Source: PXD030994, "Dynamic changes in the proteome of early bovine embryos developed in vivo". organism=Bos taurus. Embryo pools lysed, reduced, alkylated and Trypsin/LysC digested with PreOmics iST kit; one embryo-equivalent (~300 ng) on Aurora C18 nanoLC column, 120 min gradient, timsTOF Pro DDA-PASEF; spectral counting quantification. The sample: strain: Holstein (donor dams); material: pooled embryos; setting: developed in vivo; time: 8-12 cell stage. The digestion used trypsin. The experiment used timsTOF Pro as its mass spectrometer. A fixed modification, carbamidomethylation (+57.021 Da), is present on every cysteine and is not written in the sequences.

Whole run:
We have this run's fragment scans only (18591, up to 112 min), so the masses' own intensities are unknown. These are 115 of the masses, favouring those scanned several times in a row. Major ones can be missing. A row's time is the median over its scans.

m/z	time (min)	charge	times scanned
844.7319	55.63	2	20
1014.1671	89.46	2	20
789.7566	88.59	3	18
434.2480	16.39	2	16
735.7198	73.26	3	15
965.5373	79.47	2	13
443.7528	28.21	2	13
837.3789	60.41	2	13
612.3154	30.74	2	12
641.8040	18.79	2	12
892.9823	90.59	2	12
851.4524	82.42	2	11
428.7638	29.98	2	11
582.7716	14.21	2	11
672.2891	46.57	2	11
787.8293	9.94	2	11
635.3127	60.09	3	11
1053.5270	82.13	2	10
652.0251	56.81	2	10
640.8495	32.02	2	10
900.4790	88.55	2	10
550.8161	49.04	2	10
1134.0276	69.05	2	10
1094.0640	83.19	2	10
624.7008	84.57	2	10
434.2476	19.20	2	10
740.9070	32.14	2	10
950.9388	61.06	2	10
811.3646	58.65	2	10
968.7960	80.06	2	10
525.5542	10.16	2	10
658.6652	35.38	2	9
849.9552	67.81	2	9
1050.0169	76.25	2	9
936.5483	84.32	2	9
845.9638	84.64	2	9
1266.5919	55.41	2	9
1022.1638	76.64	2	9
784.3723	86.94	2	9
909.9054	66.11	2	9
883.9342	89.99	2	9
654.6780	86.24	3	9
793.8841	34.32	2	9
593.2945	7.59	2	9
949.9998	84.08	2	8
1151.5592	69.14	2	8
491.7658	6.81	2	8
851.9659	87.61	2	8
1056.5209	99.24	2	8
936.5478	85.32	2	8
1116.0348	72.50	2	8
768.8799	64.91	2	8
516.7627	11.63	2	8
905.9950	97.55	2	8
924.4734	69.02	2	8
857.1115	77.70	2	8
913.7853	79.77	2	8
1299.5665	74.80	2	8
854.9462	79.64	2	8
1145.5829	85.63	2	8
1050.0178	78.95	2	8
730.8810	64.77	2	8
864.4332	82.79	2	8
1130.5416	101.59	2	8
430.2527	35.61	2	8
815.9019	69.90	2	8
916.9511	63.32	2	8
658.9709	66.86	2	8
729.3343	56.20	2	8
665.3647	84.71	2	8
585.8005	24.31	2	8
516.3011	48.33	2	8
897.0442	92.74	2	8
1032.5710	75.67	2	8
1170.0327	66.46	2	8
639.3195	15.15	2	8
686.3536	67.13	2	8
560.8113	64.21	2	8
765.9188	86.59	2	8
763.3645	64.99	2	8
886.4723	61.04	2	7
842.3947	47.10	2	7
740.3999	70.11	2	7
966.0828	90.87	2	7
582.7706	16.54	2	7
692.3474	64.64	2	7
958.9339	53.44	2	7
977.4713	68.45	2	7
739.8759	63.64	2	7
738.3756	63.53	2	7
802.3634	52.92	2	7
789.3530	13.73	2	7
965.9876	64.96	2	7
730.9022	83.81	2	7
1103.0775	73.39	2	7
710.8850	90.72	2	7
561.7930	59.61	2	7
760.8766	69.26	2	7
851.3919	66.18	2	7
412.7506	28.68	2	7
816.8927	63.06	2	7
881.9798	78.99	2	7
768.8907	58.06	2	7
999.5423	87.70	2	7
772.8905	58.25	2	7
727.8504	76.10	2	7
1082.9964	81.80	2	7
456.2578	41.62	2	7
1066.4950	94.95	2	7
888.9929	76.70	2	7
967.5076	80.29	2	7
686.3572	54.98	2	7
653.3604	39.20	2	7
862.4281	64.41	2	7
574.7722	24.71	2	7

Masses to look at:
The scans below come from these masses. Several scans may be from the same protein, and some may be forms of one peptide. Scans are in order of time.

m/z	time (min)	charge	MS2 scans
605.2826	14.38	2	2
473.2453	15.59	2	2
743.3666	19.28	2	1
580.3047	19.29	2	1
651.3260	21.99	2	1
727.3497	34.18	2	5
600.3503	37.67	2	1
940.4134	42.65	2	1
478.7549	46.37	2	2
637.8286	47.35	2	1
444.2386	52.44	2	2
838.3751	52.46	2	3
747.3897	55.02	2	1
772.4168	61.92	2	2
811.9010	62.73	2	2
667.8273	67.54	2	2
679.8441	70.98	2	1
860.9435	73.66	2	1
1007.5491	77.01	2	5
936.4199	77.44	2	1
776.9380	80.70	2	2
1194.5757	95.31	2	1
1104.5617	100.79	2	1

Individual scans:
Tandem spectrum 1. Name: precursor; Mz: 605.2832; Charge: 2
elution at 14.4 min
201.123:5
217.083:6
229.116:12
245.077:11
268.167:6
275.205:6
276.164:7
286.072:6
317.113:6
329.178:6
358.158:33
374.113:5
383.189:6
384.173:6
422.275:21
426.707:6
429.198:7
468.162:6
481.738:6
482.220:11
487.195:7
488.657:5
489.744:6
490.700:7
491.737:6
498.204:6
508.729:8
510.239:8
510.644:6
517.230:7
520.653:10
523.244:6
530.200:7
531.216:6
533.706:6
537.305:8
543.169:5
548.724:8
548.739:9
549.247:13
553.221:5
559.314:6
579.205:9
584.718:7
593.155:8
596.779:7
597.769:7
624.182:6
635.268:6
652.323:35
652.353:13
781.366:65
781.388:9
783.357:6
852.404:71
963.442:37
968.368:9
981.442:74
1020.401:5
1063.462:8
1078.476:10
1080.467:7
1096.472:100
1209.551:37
Proposed sequence: LDEAEDDFKK - 0.99
Interpreted peaks:
a2	201.123
b2	229.116
internal-DE	245.077
y2	275.205
b3	358.158
y3	422.275
y7^2	426.707
b4	429.198
y8-H2O^2	482.220
y4	537.305
y9^2	548.739
prec-NH3^2	596.779
y5	652.323
y6	781.366
y7	852.404
y8-H2O	963.442
y8	981.442
b9	1063.462
y9-H2O	1078.476
y9	1096.472
prec	1209.551

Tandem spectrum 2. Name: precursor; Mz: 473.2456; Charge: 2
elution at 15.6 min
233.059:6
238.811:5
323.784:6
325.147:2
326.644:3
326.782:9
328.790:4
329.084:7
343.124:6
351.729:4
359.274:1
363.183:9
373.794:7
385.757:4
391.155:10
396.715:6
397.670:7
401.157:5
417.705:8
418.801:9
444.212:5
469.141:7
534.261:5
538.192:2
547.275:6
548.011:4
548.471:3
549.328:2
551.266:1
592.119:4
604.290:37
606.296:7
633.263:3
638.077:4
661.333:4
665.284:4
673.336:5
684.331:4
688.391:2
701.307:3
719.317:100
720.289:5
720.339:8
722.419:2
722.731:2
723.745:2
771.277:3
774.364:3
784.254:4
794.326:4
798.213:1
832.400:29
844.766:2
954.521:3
Proposed sequence: LLDGPSTDK - 0.99
Interpreted peaks:
y3	363.183
y5	547.275
y6	604.290
y7-H2O	701.307
y7	719.317
y8	832.400

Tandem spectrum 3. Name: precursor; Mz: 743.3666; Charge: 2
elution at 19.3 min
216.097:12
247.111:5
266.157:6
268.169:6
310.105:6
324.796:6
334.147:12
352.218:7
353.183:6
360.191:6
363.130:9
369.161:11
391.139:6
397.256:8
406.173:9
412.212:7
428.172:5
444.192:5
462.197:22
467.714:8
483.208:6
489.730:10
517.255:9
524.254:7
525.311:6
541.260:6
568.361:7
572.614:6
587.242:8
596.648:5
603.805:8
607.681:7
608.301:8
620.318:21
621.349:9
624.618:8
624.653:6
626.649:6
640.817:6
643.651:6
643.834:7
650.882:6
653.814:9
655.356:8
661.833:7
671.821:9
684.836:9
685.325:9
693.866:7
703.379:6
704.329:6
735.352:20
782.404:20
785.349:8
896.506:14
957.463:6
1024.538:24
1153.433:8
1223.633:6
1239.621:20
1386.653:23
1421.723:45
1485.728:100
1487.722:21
Proposed sequence: VM(+15.99)SQEIQEQLHK - 0.99
Interpreted peaks:
b2	247.111
b3	334.147
internal-M(+15.99)SQ	363.130
y3	397.256
b4-H2O	444.192
b4	462.197
y4	525.311
y10^2	620.318
y11-H2O^2	684.836
y11-NH3^2	685.325
b6	704.329
y6	782.404
y8	1024.538
y10	1239.621
y11	1386.653
prec	1485.728

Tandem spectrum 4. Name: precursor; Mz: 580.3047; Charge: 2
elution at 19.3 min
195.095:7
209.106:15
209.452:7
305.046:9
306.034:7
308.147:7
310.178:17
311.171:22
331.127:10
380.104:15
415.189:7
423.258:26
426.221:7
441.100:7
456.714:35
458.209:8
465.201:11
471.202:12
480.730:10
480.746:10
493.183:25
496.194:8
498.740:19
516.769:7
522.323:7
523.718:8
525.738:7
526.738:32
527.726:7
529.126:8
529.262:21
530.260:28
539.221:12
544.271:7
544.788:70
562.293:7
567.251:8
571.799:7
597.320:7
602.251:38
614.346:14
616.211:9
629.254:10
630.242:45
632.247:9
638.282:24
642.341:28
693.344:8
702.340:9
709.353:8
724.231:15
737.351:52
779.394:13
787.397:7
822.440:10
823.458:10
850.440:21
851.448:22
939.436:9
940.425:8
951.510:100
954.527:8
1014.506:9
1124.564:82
Proposed sequence: AHGASDVVLYK - 0.99
Interpreted peaks:
b2	209.106
y2	310.178
y3	423.258
y4	522.323
b6	539.221
y10^2	544.788
prec-NH3^2	571.799
b7	638.282
b8	737.351
a9	822.440
y7	823.458
b9	850.440
b9 isotope	851.448
y9	951.510

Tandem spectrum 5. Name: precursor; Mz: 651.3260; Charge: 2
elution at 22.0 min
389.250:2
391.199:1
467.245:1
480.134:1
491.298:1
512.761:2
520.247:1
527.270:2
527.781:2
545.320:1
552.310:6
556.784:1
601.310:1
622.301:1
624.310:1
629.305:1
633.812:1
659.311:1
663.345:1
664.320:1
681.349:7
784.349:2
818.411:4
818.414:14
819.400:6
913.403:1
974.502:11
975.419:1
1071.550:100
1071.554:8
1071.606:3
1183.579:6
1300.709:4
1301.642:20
Proposed sequence: TEPGVHEYTIR - 0.99
Interpreted peaks:
y3	389.250
internal-PGVHE	520.247
y9-H2O^2	527.270
y4	552.310
y5-H2O	663.345
y5-NH3	664.320
y5	681.349
y6	818.414
b8	913.403
y8	974.502
y9	1071.554
y10-NH3	1183.579
prec	1301.642

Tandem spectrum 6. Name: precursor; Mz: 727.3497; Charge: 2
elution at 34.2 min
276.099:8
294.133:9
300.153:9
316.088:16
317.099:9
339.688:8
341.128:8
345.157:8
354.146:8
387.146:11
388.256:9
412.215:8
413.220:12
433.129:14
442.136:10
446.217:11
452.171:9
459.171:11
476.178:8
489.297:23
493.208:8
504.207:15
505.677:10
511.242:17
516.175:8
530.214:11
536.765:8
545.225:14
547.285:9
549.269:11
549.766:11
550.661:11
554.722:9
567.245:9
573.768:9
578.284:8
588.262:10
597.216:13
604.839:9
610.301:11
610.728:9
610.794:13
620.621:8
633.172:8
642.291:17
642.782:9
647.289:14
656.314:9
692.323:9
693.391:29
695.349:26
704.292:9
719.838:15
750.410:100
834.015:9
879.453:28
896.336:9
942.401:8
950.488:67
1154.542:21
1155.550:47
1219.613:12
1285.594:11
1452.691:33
Proposed sequence: AVEGM(+15.99)AEGGFTQIK - 0.99
Interpreted peaks:
internal-GM(+15.99)A	276.099
b3	300.153
y3	388.256
y4	489.297
b5	504.207
y10^2	549.269
y10^2 isotope	549.766
y12-CH4SO^2	610.301
y12^2	642.291
y6	693.391
prec-CH4SO^2	695.349
b7	704.292
y7	750.410
y8	879.453
y9	950.488
y11	1154.542

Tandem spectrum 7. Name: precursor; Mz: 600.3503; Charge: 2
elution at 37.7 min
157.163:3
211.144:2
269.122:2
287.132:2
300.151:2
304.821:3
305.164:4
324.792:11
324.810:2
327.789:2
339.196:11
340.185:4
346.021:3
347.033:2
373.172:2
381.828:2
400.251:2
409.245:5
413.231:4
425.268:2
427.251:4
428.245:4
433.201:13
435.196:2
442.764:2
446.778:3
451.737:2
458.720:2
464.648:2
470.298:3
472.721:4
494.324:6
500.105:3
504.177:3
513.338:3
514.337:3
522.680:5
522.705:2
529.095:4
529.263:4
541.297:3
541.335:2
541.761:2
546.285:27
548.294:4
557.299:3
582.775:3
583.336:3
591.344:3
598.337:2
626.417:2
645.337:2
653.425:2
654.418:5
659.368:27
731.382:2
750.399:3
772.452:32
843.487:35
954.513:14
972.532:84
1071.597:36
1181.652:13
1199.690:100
Proposed sequence: KVEALLLEER - 0.99
Interpreted peaks:
b2-NH3	211.144
y2-NH3	287.132
b3-NH3	340.185
a4	400.251
internal-EALL	427.251
b4	428.245
y3	433.201
a5	513.338
y4-NH3	529.263
b5	541.335
y4	546.285
prec-H2O^2	591.344
a6	626.417
b6	654.418
y5	659.368
y6	772.452
y7	843.487
y8-H2O	954.513
y8	972.532
y9	1071.597
prec	1199.690

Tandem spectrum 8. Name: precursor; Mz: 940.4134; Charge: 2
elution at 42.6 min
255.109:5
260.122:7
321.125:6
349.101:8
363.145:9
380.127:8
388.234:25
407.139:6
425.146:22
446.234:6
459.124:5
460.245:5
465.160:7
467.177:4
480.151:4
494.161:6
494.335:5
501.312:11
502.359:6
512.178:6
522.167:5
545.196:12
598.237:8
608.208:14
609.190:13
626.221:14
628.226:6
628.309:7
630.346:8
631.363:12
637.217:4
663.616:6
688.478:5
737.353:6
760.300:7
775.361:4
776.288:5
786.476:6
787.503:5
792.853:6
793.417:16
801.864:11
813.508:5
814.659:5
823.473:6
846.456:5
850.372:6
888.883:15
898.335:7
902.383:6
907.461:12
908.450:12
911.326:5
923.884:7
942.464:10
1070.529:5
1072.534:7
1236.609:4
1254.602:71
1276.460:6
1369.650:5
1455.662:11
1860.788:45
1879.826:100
Proposed sequence: NYM(+15.99)SNPSYNYEIVNR - 0.99
Interpreted peaks:
y3	388.234
b3-H2O	407.139
b3	425.146
b4-H2O	494.161
y4	501.312
b4	512.178
b5-H2O	608.208
b5-NH3	609.190
b5	626.221
y5	630.346
y13-H2O^2	792.853
y6	793.417
y13^2	801.864
y7	907.461
y8	1070.529
y10-H2O	1236.609
y10	1254.602
y12	1455.662
prec	1879.826

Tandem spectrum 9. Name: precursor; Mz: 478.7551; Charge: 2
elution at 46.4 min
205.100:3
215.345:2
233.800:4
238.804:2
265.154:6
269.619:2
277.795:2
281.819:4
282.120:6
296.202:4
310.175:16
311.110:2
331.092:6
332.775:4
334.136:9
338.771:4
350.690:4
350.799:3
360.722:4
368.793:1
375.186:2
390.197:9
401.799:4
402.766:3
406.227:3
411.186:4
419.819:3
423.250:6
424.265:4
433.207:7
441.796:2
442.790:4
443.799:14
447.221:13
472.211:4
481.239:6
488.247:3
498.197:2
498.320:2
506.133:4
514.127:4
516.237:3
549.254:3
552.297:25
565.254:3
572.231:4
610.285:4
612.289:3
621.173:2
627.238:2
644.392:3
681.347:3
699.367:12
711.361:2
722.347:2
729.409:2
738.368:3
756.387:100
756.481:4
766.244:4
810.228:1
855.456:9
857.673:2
Proposed sequence: TVGFELYK - 0.99
Interpreted peaks:
y2	310.175
internal-GFE	334.136
internal-FEL	390.197
y3-NH3	406.227
internal-VGFE	433.207
internal-GFEL	447.221
b5-H2O	516.237
y4	552.297
y5	699.367
y6	756.387
y7	855.456

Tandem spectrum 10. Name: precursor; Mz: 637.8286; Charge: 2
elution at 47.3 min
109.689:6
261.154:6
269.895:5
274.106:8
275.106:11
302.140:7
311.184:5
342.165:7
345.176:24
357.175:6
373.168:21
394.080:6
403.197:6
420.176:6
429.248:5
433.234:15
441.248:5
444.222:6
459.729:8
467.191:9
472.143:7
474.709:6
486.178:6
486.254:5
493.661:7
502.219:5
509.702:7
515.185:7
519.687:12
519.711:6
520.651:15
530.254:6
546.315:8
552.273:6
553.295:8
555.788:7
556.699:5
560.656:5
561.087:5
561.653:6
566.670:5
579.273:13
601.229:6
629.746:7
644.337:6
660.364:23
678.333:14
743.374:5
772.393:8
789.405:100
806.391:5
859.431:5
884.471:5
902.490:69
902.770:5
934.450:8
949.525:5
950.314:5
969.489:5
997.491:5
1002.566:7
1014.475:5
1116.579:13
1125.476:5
Proposed sequence: ASDVLENLTQGK - 0.99
Interpreted peaks:
b3	274.106
a4	345.176
internal-LEN	357.175
b4	373.168
y4	433.234
b5	486.254
y5	546.315
y6	660.364
y7	789.405
y8-H2O	884.471
y8	902.490
y10	1116.579

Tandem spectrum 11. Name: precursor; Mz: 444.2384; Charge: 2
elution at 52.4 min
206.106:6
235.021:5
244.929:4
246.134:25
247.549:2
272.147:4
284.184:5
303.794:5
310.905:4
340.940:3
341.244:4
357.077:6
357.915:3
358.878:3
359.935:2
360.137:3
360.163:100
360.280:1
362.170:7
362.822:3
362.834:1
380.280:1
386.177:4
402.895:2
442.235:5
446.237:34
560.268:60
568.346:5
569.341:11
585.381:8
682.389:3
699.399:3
Proposed sequence: not identified

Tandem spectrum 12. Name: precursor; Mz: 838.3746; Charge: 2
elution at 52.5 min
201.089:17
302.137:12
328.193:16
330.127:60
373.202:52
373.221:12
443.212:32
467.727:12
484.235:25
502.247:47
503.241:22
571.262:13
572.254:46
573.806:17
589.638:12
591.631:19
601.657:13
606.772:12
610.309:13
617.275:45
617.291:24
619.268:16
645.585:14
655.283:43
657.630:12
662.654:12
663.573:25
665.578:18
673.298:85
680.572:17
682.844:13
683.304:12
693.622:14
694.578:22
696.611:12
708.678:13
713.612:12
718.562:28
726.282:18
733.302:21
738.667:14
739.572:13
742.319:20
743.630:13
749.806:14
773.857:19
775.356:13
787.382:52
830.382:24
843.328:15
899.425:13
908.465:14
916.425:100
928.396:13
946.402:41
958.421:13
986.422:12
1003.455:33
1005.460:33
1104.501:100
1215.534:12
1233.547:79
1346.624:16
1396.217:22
Proposed sequence: (+42.01)-SAELETSEGLDEPEK - 0.99
Interpreted peaks:
b2	201.089
a3	302.137
b3	330.127
y3	373.202
b4	443.212
y4-H2O	484.235
y4	502.247
b5	572.254
y5	617.275
b6-H2O	655.283
b6	673.298
b7-H2O	742.319
y14^2	773.857
y7	787.382
y8	916.425
b9-H2O	928.396
b9	946.402
y9-NH3	986.422
y9	1003.455
y10	1104.501
y11-H2O	1215.534
y11	1233.547
y12	1346.624

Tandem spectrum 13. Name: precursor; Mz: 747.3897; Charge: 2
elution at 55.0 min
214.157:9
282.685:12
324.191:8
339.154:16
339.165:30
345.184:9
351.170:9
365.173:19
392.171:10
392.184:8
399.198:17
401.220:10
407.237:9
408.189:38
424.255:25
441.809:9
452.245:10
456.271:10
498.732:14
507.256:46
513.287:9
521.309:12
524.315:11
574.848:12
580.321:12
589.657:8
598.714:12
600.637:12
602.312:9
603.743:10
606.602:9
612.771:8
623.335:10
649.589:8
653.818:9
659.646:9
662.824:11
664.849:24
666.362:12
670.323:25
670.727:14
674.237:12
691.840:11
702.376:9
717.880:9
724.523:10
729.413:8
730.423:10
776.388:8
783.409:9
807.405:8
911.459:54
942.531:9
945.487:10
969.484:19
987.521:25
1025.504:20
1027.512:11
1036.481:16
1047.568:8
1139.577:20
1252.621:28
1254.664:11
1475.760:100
Proposed sequence: QLNINGALYVGGM(+15.99)K - 0.99
Interpreted peaks:
a2	214.157
b3-NH3	339.165
y3	351.170
internal-NING	399.198
y4	408.189
b4-NH3	452.245
y5	507.256
y6	670.323
y7	783.409
y9	911.459
b9	987.521
y10	1025.504
y12	1252.621

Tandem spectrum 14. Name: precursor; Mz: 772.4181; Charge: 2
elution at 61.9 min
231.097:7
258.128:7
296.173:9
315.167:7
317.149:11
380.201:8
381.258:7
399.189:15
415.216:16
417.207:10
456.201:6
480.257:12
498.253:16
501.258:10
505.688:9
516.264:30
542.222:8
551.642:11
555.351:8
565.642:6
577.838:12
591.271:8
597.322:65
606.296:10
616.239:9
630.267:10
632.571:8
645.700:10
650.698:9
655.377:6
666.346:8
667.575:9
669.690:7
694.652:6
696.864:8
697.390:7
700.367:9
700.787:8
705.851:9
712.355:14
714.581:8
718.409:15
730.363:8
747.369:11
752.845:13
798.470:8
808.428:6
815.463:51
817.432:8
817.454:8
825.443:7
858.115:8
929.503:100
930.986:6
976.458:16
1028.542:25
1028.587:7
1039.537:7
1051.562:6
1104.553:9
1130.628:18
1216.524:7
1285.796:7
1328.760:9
Proposed sequence: TDVVTVNPSIITER - 0.90
Interpreted peaks:
internal-TE	231.097
internal-TVN	315.167
b4	415.216
b5-H2O	498.253
y4-NH3	501.258
b5	516.264
b6-H2O	597.322
y12-H2O^2	655.377
b7-NH3	712.355
y6	718.409
b8-H2O	808.428
y7	815.463
y8	929.503
y9	1028.587

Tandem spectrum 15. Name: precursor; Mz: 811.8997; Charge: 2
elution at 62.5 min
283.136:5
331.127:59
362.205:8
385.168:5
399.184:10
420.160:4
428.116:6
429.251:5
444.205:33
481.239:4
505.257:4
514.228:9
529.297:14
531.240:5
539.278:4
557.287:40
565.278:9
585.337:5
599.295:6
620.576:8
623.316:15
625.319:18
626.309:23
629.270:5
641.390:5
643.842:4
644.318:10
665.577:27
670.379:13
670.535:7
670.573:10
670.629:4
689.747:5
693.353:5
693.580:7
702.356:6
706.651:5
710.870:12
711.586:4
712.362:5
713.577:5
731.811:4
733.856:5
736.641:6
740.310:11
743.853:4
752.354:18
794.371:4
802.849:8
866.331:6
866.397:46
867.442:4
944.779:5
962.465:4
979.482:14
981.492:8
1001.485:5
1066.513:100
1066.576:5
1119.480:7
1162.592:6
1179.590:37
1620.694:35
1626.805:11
Proposed sequence: SDQLLSLNENFTNK - 0.99
Interpreted peaks:
b3	331.127
y3	362.205
b4	444.205
y8-H2O^2	481.239
a5	529.297
b5-H2O	539.278
b5	557.287
y5	623.316
b6-H2O	626.309
b6	644.318
y12-NH3^2	702.356
y12^2	710.870
y6	752.354
y7	866.397
y8-NH3	962.465
y8	979.482
y9	1066.513
y10-NH3	1162.592
y10	1179.590

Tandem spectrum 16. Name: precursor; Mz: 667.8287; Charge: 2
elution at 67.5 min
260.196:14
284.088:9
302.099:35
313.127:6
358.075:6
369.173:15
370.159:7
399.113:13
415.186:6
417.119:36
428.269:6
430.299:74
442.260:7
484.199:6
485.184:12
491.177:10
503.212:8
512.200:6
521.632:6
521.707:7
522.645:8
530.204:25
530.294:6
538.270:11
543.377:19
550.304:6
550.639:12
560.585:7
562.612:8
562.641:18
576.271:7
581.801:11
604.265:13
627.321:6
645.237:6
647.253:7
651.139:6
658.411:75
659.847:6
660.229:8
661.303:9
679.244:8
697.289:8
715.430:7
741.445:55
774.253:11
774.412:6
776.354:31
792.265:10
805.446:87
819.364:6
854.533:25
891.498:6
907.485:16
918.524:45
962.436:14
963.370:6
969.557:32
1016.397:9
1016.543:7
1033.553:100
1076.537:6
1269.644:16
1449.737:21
Proposed sequence: DGEDLM(+15.99)DIGILK - 0.99
Interpreted peaks:
y2	260.196
b3-H2O	284.088
b3	302.099
b4-H2O	399.113
b4	417.119
y4	430.299
internal-DLM(+15.99)D	491.177
b5-H2O	512.200
b5	530.204
y5	543.377
y10^2	581.801
y6	658.411
y7-CH4SO	741.445
b7-H2O	774.253
b7	792.265
y7	805.446
y8-CH4SO	854.533
y8	918.524
y9-CH4SO	969.557
y9-NH3	1016.543
y9	1033.553

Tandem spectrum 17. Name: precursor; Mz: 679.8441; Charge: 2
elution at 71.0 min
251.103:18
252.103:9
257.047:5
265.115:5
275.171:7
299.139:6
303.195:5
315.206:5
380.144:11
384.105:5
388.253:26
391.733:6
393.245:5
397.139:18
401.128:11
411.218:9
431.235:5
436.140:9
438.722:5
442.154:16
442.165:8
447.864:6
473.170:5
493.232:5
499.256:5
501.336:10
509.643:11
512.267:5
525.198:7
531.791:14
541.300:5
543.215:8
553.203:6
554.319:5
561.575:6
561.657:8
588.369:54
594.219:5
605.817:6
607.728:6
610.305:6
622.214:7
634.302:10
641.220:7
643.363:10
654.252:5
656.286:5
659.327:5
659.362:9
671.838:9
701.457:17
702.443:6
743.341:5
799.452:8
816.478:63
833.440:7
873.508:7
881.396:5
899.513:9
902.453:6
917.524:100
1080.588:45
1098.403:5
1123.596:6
Proposed sequence: DYYTDLSILQK - 0.99
Interpreted peaks:
a2	251.103
internal-YT	265.115
y2	275.171
internal-YTD	380.144
y3	388.253
b3	442.165
y4	501.336
b4-H2O	525.198
y9-H2O^2	531.791
y5	588.369
y6	701.457
y7-NH3	799.452
y7	816.478
y8-H2O	899.513
y8	917.524
y9	1080.588

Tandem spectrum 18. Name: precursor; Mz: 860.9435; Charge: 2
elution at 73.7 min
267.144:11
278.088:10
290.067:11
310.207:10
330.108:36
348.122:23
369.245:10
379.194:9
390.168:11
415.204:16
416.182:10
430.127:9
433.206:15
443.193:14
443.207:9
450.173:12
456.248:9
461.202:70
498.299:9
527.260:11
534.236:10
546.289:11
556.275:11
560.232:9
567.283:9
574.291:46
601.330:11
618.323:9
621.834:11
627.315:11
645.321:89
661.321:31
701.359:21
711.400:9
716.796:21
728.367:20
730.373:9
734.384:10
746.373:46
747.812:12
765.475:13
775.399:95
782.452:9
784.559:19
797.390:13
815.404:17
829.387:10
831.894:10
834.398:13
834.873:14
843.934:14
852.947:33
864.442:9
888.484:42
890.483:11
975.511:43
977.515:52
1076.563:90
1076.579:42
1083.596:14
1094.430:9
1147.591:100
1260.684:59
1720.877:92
Proposed sequence: EM(+15.99)ALLATSLPDGIM(+15.99)VK - 0.90
Interpreted peaks:
b3-H2O	330.108
b3	348.122
b4-H2O	443.193
b4	461.202
y5-NH3	546.289
b5-H2O	556.275
b5	574.291
y12-H2O^2	621.834
b6-H2O	627.315
b6	645.321
y6-NH3	661.321
y7-CH4SO	711.400
b7-H2O	728.367
b7	746.373
y7	775.399
y8	888.484
y9	975.511
y10	1076.563
y11-CH4SO	1083.596
y11	1147.591
y12	1260.684
prec	1720.877

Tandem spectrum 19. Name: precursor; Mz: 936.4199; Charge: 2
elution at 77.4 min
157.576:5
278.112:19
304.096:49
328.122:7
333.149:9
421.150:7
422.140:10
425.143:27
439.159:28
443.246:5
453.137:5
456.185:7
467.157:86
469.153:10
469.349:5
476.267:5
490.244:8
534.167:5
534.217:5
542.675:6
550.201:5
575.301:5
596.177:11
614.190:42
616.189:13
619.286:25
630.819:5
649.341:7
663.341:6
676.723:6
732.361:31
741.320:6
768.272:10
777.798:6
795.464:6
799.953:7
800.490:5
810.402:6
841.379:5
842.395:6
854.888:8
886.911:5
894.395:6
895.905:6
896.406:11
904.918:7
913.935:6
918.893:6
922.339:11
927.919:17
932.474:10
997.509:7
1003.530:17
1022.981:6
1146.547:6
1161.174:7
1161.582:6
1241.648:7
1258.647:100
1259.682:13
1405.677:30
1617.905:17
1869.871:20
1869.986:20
Proposed sequence: (+42.01)-M(+15.99)NYM(+15.99)PGTASLIEDIDK - 0.99
Interpreted peaks:
internal-NY	278.112
b2	304.096
internal-NYM(+15.99)	425.143
a3	439.159
internal-SLIE	443.246
b3	467.157
y4	490.244
b4-H2O	596.177
b4	614.190
y5	619.286
y6	732.361
b6	768.272
b8-H2O	922.339
prec-NH3^2	927.919
y8	932.474
y9	1003.530
y11	1161.582
y12-NH3	1241.648
y12	1258.647
y13	1405.677

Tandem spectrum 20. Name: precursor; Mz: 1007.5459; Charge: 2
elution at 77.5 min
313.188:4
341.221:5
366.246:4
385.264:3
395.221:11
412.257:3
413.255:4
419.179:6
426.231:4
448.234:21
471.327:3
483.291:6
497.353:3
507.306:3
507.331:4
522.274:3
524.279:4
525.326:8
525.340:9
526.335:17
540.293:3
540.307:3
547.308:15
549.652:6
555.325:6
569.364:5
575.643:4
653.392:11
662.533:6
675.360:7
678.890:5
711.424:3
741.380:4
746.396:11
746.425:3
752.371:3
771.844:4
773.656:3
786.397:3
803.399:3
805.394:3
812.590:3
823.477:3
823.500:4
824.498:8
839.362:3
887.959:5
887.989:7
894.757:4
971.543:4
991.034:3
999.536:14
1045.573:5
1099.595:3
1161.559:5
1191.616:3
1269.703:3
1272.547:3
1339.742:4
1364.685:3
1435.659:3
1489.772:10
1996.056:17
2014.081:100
Proposed sequence: QLAVLGAGLM(+15.99)GAGIAQVSVDK - 0.90
Interpreted peaks:
b3	313.188
internal-AVLG	341.221
b4-NH3	395.221
b4	412.257
y4	448.234
b5-H2O	507.331
b5	525.340
y5	547.308
b7	653.392
y6	675.360
y7	746.396
b9	823.500
y12	1191.616
b15	1339.742
y16	1489.772

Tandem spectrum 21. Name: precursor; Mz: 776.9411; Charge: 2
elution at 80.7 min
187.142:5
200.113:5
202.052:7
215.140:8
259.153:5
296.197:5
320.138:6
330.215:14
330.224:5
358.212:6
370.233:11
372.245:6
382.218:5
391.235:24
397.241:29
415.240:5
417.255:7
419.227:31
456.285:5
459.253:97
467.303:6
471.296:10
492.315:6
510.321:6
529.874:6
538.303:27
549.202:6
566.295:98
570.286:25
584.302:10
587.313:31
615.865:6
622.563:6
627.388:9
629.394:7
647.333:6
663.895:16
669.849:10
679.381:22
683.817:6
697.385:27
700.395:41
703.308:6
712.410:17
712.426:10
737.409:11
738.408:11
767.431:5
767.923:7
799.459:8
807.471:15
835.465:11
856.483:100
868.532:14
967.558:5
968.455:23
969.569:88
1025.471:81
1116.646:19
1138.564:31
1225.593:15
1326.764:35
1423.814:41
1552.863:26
Proposed sequence: EPPLFLGVLQPNTK - 0.99
Interpreted peaks:
internal-PLF	358.212
y7-H2O^2	391.235
b4-H2O	419.227
y4	459.253
internal-PLFL	471.296
b5-H2O	566.295
y5-NH3	570.286
b5	584.302
y5	587.313
y12^2	663.895
b6-H2O	679.381
b6	697.385
y6	700.395
y13^2	712.426
prec-H2O^2	767.923
y7	799.459
b8-H2O	835.465
y8	856.483
y9	969.569
y10	1116.646
y12	1326.764
y13	1423.814
prec	1552.863

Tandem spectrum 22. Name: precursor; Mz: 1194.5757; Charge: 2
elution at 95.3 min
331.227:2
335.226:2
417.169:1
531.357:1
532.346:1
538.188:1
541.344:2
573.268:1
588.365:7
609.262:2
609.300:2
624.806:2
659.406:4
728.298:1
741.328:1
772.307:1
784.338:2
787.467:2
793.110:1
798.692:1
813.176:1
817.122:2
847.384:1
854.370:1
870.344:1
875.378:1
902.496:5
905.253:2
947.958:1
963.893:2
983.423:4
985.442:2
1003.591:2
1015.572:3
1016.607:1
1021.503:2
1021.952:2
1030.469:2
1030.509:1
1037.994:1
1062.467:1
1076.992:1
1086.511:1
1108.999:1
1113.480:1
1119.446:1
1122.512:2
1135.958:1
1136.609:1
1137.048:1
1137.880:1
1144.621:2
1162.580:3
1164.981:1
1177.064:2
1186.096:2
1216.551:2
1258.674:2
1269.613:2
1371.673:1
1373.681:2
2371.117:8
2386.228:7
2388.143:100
Proposed sequence: AFEFNM(+15.99)QVFNELDQAGSLLAK - 0.90
Interpreted peaks:
y5	531.357
y6	588.365
b5	609.262
y7	659.406
y8	787.467
y9	902.496
b8	983.423
y10	1015.572
b9-NH3	1113.480
y11	1144.621
prec-CH4SO^2	1162.580
y12	1258.674
prec	2388.143

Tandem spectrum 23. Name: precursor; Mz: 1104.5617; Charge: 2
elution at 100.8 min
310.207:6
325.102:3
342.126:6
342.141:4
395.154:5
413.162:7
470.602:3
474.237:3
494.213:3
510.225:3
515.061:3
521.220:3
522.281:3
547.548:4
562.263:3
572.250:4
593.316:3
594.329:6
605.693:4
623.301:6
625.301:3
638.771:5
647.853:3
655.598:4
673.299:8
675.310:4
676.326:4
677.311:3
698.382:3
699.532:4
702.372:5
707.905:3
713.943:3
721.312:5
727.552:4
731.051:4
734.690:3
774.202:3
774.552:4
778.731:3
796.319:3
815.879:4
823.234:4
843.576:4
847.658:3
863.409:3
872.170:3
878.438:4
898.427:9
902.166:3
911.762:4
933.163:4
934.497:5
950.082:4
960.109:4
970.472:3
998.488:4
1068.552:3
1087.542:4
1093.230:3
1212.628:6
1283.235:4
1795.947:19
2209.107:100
Proposed sequence: DPEAPIFQVADYGIVADLFK - 0.90
Interpreted peaks:
b3	342.126
b4-H2O	395.154
b4	413.162
b5	510.225
b6	623.301
b8	898.427
b10	1068.552
y16	1795.947

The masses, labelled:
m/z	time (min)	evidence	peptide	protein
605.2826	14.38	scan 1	LDEAEDDFKK	DNAJC3
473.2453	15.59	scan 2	LLDGPSTDK	TCEA1
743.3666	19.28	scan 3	VM(+15.99)SQEIQEQLHK	DYNC1H1
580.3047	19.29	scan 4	AHGASDVVLYK	FARSB
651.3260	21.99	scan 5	TEPGVHEYTIR	DNAJC3
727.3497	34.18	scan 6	AVEGM(+15.99)AEGGFTQIK	EGFLAM
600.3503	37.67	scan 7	KVEALLLEER	Cullin-1 (A0AAA9TP30)
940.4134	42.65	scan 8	NYM(+15.99)SNPSYNYEIVNR	DYNC1H1
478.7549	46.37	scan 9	TVGFELYK	Cullin-1 (A0AAA9TP30)
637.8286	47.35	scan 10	ASDVLENLTQGK	TRAPPC11
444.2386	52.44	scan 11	unknown	-
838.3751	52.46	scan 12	(+42.01)-SAELETSEGLDEPEK	HMOX2
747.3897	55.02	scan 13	QLNINGALYVGGM(+15.99)K	EGFLAM
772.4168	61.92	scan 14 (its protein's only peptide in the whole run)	TDVVTVNPSIITER	ST8SIA5 (rests on one peptide)
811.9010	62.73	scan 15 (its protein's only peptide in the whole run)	SDQLLSLNENFTNK	TRIP11 (rests on one peptide)
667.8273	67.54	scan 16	DGEDLM(+15.99)DIGILK	Cullin-1 (A0AAA9TP30)
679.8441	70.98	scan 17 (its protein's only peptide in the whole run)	DYYTDLSILQK	APAF1 (rests on one peptide)
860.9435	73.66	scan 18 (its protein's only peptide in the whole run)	EM(+15.99)ALLATSLPDGIM(+15.99)VK	UBE2O (rests on one peptide)
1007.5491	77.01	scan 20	QLAVLGAGLM(+15.99)GAGIAQVSVDK	HADHA
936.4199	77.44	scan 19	(+42.01)-M(+15.99)NYM(+15.99)PGTASLIEDIDK	LSM1
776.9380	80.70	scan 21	EPPLFLGVLQPNTK	APMAP
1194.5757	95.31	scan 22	AFEFNM(+15.99)QVFNELDQAGSLLAK	HMOX2
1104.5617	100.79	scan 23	DPEAPIFQVADYGIVADLFK	ETFA

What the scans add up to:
- Scans 1 and 5: 2 peptides of DnaJ homolog subfamily C member 3 (DNAJC3, Q27968). These scans cover residues 121-130 and 297-307 of its 504 residues.
- Scans 3 and 8: 2 peptides of Cytoplasmic dynein 1 heavy chain 1 (DYNC1H1, E1BDX8). These scans cover residues 3280-3291 and 3395-3409 of its 4671 residues.
- Scans 6 and 13: 2 peptides of Pikachurin (EGFLAM, A3KN33). These scans cover residues 725-738 and 958-971 of its 1018 residues.
- Scans 7, 9 and 16: 3 peptides of Cullin-1 (LOC112446327, A0AAA9TP30). These scans cover residues 75-82, 98-109 and 254-263 of its 767 residues.
- Scans 12 and 22: 2 peptides of heme oxygenase (biliverdin-producing) (HMOX2, F1MTY9). These scans cover residues 22-36 and 246-266 of its 354 residues.